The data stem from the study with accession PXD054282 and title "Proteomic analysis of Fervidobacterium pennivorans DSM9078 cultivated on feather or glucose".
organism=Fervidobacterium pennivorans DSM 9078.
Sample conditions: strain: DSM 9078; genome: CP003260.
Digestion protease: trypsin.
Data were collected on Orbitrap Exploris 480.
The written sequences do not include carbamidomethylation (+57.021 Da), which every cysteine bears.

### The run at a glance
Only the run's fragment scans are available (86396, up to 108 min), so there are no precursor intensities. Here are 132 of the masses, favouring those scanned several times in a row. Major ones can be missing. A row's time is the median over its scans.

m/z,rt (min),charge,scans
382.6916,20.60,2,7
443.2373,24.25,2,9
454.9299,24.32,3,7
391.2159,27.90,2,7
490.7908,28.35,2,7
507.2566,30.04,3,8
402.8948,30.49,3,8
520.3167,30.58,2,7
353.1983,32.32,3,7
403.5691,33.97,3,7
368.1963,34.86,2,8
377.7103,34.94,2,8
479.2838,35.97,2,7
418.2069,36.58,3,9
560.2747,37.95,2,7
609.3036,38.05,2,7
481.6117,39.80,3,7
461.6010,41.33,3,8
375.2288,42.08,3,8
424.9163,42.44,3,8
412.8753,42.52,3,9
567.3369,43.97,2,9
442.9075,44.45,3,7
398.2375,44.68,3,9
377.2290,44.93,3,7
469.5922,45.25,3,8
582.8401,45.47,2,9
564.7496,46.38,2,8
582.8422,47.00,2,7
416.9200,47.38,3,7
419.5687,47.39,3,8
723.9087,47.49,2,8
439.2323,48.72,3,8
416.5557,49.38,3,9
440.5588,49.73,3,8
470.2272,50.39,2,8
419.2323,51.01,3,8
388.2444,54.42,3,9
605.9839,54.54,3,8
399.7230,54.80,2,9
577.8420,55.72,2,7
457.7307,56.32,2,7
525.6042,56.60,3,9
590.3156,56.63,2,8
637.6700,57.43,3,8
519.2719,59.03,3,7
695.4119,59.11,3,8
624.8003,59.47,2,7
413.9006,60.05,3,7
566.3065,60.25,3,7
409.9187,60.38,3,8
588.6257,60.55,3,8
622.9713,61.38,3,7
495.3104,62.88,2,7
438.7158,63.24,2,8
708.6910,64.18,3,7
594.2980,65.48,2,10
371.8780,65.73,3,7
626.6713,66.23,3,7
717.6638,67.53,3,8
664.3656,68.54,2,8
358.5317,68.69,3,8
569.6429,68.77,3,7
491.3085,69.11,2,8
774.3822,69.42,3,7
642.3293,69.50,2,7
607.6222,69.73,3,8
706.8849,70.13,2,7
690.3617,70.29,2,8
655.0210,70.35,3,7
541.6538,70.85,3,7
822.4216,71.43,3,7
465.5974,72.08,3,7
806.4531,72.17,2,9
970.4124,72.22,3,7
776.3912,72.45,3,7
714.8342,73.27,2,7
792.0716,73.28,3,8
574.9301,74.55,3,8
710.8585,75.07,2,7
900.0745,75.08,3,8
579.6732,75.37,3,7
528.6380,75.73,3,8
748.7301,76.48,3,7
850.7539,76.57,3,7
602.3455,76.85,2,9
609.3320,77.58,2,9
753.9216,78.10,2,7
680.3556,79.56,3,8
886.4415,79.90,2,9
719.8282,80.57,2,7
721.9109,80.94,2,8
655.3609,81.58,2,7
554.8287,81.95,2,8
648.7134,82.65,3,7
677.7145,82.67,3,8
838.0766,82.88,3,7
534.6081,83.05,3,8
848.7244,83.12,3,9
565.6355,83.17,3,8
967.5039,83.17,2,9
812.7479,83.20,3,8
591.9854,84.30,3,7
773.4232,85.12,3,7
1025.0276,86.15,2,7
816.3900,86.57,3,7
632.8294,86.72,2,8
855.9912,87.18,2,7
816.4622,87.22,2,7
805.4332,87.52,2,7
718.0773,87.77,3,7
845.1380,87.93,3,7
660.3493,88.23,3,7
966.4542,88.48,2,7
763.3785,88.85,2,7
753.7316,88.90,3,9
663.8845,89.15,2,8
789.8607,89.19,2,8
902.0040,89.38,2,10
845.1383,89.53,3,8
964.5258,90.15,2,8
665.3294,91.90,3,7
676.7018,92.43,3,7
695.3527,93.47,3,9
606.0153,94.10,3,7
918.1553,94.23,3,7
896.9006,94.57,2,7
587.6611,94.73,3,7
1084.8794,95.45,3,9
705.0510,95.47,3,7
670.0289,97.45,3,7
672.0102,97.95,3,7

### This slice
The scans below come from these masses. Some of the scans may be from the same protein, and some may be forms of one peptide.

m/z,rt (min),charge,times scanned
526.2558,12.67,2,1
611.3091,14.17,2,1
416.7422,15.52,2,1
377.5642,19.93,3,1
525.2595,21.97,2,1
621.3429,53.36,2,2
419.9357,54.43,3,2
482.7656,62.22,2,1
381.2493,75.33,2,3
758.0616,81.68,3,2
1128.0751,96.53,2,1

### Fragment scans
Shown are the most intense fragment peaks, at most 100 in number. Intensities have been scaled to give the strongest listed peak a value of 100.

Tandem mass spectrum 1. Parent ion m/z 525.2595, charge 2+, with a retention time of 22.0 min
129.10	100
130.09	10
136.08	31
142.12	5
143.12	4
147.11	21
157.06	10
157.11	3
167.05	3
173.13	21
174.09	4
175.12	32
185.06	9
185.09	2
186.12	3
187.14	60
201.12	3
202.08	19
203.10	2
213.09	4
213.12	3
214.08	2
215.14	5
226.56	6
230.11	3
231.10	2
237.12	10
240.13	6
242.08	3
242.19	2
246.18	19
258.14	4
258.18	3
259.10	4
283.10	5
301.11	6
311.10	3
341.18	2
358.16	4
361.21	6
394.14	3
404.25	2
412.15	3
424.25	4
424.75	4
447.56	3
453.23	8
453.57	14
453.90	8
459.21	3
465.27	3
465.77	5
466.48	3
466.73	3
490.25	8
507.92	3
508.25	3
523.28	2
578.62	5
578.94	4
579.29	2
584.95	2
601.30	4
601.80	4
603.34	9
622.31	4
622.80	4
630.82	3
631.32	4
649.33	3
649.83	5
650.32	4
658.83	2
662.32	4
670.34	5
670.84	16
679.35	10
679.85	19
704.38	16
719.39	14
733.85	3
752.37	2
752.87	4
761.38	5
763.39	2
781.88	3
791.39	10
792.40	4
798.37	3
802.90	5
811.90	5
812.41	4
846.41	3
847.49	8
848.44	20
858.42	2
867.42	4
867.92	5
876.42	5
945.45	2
Marked peaks: 129.10 y1-H2O, 147.11 y1, 848.44 y8, 246.18 y2, 202.08 b2, 704.38 y6, 130.09 y1-NH3, 603.34 y5, 185.06 b2-NH3, 490.25 y4, 361.21 y3, 259.10 b3, 174.09 a2, 242.08 b3-NH3, 945.45 y9-NH3
Proposed sequence: SNGSTLEDVK
Match confidence: secure
Other contenders: none

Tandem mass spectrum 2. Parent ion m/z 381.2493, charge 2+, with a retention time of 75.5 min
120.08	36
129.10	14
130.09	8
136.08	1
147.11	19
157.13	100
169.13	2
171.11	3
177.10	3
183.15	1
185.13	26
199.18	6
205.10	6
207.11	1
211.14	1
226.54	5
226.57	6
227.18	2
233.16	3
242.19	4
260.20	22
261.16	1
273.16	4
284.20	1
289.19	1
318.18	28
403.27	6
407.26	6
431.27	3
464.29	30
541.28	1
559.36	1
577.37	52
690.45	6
Marked peaks: 157.13 a2, 577.37 y5, 120.08 imm(F), 464.29 y4, 318.18 internal LGF, 185.13 b2, 260.20 y2, 147.11 y1, 129.10 y1-H2O, 130.09 y1-NH3, 199.18 internal LL-CO, 690.45 y6, 205.10 internal GF, 407.26 y3, 242.19 y2-H2O, 431.27 internal LLGF, 177.10 internal GF-CO, 171.11 internal LG, 227.18 internal LL, 284.20 internal LLG, 289.19 y5 2+
Proposed sequence: ALLGFLK
Match confidence: secure
Other contenders: none

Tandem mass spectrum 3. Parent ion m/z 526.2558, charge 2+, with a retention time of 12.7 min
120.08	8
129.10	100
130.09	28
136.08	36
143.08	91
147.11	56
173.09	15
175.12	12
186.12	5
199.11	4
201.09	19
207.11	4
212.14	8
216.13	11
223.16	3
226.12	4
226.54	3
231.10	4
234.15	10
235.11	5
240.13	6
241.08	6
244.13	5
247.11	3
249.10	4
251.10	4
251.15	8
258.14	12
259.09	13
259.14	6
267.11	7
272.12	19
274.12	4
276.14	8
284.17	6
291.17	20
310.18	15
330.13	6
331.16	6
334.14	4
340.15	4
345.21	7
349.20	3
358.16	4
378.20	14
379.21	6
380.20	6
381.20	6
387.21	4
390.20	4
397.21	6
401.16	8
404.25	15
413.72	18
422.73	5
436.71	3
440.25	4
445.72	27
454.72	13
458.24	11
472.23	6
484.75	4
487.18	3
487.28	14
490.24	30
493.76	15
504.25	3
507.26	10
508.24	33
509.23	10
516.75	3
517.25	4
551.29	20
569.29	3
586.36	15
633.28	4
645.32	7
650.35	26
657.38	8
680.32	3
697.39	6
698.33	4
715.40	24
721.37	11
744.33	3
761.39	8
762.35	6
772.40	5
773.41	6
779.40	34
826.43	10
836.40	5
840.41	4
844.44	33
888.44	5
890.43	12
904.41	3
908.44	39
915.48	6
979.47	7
Marked peaks: 129.10 y1-H2O, 147.11 y1, 136.08 imm(Y), 130.09 y1-NH3, 645.32 y6, 345.21 y3, 773.41 y7, 888.44 y8, 251.10 a2, 387.21 y7 2+, 517.25 precursor-H2O 2+
Proposed sequence: YDKDGQPTK
Match confidence: favoured
Other contenders: none

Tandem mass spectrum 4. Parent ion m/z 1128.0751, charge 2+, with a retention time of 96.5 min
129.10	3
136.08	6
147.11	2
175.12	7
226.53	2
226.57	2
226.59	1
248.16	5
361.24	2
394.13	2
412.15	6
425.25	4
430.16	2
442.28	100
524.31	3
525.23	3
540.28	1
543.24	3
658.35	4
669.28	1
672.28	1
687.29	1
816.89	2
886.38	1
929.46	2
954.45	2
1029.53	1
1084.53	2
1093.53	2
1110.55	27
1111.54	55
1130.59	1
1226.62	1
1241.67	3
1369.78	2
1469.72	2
Marked peaks: 136.08 imm(Y), 412.15 b5-H2O, 248.16 y2, 524.31 y4, 525.23 b6-H2O, 129.10 y1-H2O, 1241.67 y10, 543.24 b6, 1369.78 y11, 430.16 b5, 361.24 y3, 816.89 b15 2+, 147.11 y1, 1226.62 b12, 672.28 b7, 1029.53 y8, 886.38 b9
Proposed sequence: SN(-nh3)GSTLEDVKIVENYVYITK
Match confidence: favoured
Other contenders: none

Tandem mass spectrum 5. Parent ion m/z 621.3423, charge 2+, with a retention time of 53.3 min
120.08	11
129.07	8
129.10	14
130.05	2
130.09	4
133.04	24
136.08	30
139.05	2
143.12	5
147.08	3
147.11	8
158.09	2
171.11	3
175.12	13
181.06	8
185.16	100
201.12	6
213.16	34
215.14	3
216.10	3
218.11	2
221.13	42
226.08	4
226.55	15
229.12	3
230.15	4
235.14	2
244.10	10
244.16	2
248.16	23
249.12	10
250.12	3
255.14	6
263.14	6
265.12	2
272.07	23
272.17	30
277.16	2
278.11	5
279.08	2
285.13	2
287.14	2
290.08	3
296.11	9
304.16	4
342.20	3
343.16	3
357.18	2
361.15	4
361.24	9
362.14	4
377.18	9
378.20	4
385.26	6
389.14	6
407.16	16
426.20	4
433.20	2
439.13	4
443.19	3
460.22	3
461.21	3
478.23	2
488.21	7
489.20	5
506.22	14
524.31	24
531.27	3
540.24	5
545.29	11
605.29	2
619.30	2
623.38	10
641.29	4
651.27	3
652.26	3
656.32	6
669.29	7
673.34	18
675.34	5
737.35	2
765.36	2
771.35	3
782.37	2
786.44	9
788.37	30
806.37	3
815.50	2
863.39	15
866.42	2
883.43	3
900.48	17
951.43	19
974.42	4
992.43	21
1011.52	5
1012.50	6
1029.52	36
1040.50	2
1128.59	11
Marked peaks: 185.16 a2, 1029.52 y8, 213.16 b2, 136.08 imm(Y), 524.31 y4, 248.16 y2, 900.48 y7, 407.16 internal ENY, 506.22 internal VENY, 129.10 y1-H2O, 1128.59 y9, 623.38 y5, 361.24 y3, 377.18 internal NYV, 786.44 y6, 147.11 y1, 1012.50 y8-NH3, 389.14 internal ENY-H2O, 1011.52 y8-H2O, 540.24 internal NYVY, 426.20 internal YVY, 130.09 y1-NH3, 230.15 y2-H2O, 342.20 b3, 343.16 internal VEN, 619.30 b5
Proposed sequence: IVENYVYITK
Match confidence: secure
Other contenders: none
Probable second peptide in the scan: TFEGMELEER (2+, m/z 620.78): 175.12 y1, 249.12 b2, 304.16 y2, 433.20 y3, 675.34 y5, 806.37 y6, 863.39 y7, 992.43 y8

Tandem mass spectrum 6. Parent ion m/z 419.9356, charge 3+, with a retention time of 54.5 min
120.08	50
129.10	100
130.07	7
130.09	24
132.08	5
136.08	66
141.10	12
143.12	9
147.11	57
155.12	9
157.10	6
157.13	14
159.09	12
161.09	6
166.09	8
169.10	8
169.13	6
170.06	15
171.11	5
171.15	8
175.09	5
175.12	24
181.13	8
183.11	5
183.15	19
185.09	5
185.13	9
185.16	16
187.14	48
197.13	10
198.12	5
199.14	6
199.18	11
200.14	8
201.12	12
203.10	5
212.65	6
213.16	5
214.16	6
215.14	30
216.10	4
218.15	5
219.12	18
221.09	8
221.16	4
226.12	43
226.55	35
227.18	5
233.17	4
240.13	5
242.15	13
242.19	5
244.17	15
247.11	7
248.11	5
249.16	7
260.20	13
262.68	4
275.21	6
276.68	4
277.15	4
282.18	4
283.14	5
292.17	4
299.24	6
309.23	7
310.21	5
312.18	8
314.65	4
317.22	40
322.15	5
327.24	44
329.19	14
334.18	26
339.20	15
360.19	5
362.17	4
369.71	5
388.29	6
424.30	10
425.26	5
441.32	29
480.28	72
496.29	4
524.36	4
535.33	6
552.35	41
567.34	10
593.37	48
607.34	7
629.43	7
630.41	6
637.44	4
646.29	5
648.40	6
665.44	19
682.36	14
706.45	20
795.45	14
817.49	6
Marked peaks: 129.10 y1-H2O, 480.28 y4, 136.08 imm(Y), 147.11 y1, 593.37 y5, 327.24 b3, 552.35 b5, 317.22 y3, 334.18 internal IYG, 130.09 y1-NH3, 706.45 y6, 665.44 b6, 339.20 internal PQI, 260.20 y2, 155.12 b3-H2O 2+, 309.23 b3-H2O, 535.33 b5-NH3, 212.65 b4 2+, 648.40 b6-NH3, 299.24 a3, 242.19 y2-H2O, 310.21 b3-NH3, 637.44 a6, 276.68 b5 2+
Proposed sequence: KVVPQIIYGLK
Match confidence: secure
Other contenders: none

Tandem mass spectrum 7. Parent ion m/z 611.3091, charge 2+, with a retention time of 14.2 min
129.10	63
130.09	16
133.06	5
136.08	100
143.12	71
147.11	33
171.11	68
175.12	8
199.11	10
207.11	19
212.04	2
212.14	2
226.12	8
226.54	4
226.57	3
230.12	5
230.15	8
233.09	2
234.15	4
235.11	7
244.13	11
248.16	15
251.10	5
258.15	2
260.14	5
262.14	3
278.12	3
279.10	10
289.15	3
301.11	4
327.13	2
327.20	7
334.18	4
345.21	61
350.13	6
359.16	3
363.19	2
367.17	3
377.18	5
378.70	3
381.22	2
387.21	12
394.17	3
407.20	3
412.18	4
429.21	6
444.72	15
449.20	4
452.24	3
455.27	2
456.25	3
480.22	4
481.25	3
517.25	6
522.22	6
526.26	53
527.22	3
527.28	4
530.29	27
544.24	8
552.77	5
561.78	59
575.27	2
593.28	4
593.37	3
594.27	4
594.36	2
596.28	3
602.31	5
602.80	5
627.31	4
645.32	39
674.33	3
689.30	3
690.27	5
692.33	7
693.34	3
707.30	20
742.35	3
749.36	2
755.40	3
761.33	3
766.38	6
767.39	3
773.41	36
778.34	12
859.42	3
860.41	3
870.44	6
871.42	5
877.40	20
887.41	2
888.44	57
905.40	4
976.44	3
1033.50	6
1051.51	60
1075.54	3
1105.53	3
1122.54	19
Marked peaks: 136.08 imm(Y), 143.12 a2, 171.11 b2, 129.10 y1-H2O, 345.21 y3, 1051.51 y9, 561.78 y10 2+, 888.44 y8, 526.26 y9 2+, 645.32 y6, 773.41 y7, 147.11 y1, 530.29 y5, 877.40 b8, 207.11 internal AY-CO, 1122.54 y10, 130.09 y1-NH3, 444.72 y8 2+, 248.16 y2, 387.21 y7 2+, 244.13 internal DK, 199.11 internal PT, 279.10 internal YD, 230.15 y2-H2O, 226.12 internal QP, 327.20 y3-H2O, 692.33 b6, 235.11 internal AY, 1033.50 y9-H2O, 522.22 internal YDKD, 517.25 y9-H2O 2+, 350.13 internal AYD, 870.44 y8-H2O, 429.21 internal KDGQ, 871.42 y8-NH3, 602.31 precursor-H2O 2+, 552.77 y10-H2O 2+, 251.10 internal YD-CO, 602.80 precursor-NH3 2+, 449.20 b4, 627.31 y6-H2O, 301.11 internal DGQ, 334.18 b3, 289.15 b5 2+, 755.40 y7-H2O, 378.70 y7-NH3 2+
Proposed sequence: VAYDKDGQPTK
Match confidence: secure
Other contenders: none

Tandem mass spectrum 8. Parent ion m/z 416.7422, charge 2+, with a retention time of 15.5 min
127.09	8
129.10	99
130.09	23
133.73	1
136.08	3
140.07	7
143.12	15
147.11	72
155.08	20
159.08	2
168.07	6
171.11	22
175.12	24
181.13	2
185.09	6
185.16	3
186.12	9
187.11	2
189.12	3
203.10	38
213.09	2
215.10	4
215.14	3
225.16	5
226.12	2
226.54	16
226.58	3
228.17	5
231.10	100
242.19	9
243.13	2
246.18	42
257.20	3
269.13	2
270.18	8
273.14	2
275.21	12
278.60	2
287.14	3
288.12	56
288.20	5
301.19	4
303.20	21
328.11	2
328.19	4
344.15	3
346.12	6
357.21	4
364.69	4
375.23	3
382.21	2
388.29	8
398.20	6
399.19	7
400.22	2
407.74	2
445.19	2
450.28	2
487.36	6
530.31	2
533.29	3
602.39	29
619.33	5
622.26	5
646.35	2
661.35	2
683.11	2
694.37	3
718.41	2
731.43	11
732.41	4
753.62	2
Marked peaks: 231.10 b2, 129.10 y1-H2O, 147.11 y1, 203.10 a2, 602.39 y5, 130.09 y1-NH3, 275.21 y2, 731.43 y6, 388.29 y3, 346.12 b3, 487.36 y4, 357.21 y6-H2O 2+, 328.19 internal DVL, 257.20 y2-H2O, 344.15 internal EDV, 328.11 b3-H2O, 445.19 b4, 213.09 b2-H2O, 407.74 precursor-H2O 2+
Proposed sequence: TEDVLKK
Match confidence: secure
Other contenders: none

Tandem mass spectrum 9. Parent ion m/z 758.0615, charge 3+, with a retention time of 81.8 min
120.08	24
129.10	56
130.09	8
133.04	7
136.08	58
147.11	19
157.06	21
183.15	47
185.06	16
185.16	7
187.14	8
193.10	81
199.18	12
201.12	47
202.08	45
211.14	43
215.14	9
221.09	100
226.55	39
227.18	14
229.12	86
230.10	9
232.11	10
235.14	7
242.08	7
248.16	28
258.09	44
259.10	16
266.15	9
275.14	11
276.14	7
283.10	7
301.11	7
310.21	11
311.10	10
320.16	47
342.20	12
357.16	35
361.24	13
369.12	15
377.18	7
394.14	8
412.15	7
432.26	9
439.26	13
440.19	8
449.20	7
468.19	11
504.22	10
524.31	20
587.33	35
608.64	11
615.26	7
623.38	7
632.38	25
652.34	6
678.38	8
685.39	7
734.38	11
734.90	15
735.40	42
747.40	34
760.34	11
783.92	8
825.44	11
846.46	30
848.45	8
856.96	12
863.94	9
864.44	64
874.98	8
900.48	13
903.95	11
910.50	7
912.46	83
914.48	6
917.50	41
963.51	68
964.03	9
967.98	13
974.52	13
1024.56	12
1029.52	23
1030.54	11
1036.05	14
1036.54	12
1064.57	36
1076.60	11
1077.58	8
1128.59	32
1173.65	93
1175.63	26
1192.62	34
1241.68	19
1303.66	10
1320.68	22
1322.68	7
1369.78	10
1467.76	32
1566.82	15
Relative to scan 5, the neutral mass is about 1030.49 Da heavier. The peaks in common include scan 5's y1, y2, y3, y4, y5, y7, y8 and y9.
Marked peaks: 136.08 imm(Y), 129.10 y1-H2O, 202.08 b2, 1128.59 y9, 248.16 y2, 1029.52 y8, 524.31 y4, 1241.68 y10, 147.11 y1, 185.06 b2-NH3, 259.10 b3, 1566.82 y13-NH3, 1036.05 y18 2+, 900.48 y7, 361.24 y3, 856.96 y14 2+, 1369.78 y11, 964.03 y16 2+, 783.92 y13-NH3 2+, 848.45 y14-NH3 2+, 130.09 y1-NH3, 242.08 b3-NH3, 623.38 y5, 685.39 y11 2+
Proposed sequence: SNGSTLEDVKIVENYVYITK
Match confidence: secure
Other contenders: none
Probable second peptide in the scan: GYVEPCVFQQFAVDSIREK (3+, m/z 758.04): 221.09 b2, 320.16 b3, 432.26 y3, 449.20 b4, 747.40 y6, 846.46 y7, 917.50 y8, 1064.57 y9, 1320.68 y11, 1467.76 y12

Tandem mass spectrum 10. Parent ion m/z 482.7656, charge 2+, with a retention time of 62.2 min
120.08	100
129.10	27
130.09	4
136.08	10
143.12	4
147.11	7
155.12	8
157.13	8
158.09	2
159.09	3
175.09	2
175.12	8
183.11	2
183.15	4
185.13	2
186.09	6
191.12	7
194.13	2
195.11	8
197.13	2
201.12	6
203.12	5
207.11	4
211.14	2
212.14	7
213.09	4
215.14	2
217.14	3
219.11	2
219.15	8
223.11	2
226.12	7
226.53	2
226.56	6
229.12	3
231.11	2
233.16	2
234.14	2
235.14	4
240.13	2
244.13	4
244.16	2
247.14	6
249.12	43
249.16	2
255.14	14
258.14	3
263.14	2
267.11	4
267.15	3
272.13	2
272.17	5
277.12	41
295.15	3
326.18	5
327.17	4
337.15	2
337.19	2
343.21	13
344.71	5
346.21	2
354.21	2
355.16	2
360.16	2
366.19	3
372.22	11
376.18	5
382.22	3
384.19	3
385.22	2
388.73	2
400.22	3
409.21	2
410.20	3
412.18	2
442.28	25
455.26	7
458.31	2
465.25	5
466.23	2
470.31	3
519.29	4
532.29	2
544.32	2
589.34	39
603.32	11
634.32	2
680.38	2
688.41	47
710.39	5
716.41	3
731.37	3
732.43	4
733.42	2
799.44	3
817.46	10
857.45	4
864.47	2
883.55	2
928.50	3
Marked peaks: 120.08 imm(F), 688.41 y6, 249.12 a2, 277.12 b2, 589.34 y5, 442.28 y4, 255.14 y2-NH3, 343.21 y3, 817.46 y7, 219.15 internal VF-CO, 175.12 y1, 247.14 internal VF, 201.12 internal EV-CO, 272.17 y2, 344.71 y6 2+, 326.18 y3-NH3, 376.18 b3, 799.44 y7-H2O, 229.12 internal EV, 400.22 y7-H2O 2+, 346.21 internal VFV, 158.09 y1-NH3
Proposed sequence: FEVFVAPR
Match confidence: secure
Other contenders: none
Probable second peptide in the scan: AFIRDIPDFPQK (3+, m/z 482.93): 147.11 y1, 219.11 b2, 372.22 y3, 519.29 y4, 603.32 b5, 634.32 y5, 716.41 b6, 731.37 y6

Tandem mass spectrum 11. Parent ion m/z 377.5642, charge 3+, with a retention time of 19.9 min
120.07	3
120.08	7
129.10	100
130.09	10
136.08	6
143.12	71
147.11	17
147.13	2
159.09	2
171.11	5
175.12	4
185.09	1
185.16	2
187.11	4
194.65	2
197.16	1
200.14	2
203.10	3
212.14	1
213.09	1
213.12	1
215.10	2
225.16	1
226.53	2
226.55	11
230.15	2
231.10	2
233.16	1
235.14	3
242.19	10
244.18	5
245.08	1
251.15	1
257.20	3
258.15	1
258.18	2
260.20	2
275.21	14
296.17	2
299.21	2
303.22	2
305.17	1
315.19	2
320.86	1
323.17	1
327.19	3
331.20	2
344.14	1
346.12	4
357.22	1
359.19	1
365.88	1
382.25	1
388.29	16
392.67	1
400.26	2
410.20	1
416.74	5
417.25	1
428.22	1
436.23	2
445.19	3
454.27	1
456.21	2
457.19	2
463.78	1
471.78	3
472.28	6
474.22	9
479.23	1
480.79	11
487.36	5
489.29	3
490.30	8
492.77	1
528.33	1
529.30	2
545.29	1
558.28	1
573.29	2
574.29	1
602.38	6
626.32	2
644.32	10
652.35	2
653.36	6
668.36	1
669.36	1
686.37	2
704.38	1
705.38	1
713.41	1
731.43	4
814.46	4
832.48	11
Relative to scan 8, this peptide measures about 298.20 Da heavier. Recurring here: scan 8's y1, y2, y3, y4, y5 and y6. Shifted by that mass: scan 8's b2 to 529.30 (b5 here), b3 to 644.32 (b6 here).
Marked peaks: 129.10 y1-H2O, 143.12 a2, 147.11 y1, 388.29 y3, 275.21 y2, 832.48 y7, 480.79 y8 2+, 644.32 b6, 130.09 y1-NH3, 242.19 internal IK, 474.22 internal KTED, 602.38 y5, 472.28 y8-NH3 2+, 171.11 b2, 416.74 y7 2+, 487.36 y4, 244.18 y4 2+, 814.46 y7-H2O, 346.12 internal TED, 731.43 y6, 187.11 internal DV-CO, 471.78 y8-H2O 2+, 257.20 y2-H2O, 203.10 internal TE-CO, 445.19 internal TEDV, 258.18 y2-NH3, 215.10 internal DV, 231.10 internal TE, 626.32 b6-H2O, 400.26 b4, 529.30 b5, 194.65 y3 2+, 299.21 b3, 230.15 internal KT, 382.25 b4-H2O, 344.14 internal EDV, 320.86 y8 3+, 713.41 y6-H2O, 359.19 internal KTE, 357.22 y6-H2O 2+, 213.09 internal TE-H2O, 245.08 internal ED, 212.14 internal KT-H2O, 528.33 y9-H2O 2+
Proposed sequence: GIKTEDVLKK
Match confidence: secure
Other contenders: none

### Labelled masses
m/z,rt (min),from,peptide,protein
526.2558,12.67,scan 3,YDKDGQPTK (uncertain),"glyS, if the peptide is right"
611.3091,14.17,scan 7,VAYDKDGQPTK,glyS
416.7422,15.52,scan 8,TEDVLKK,glyS
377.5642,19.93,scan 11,GIKTEDVLKK,glyS
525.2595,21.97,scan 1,SNGSTLEDVK,glyS
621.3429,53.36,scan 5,IVENYVYITK,glyS
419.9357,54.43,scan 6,KVVPQIIYGLK,glyS
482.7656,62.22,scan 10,FEVFVAPR,glyS
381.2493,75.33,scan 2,ALLGFLK,glyS
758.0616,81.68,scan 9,SNGSTLEDVKIVENYVYITK,glyS
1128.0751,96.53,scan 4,SN(-nh3)GSTLEDVKIVENYVYITK (uncertain),"glyS, if the peptide is right"

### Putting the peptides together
- Scans 1, 2, 5, 6, 7, 8, 9, 10 and 11: 9 peptides of Glycine--tRNA ligase beta subunit (glyS, H9UCQ5). These scans cover residues 43-50, 77-114 and 118-137 of its 670 residues. Scans 3 and 4 may belong here too.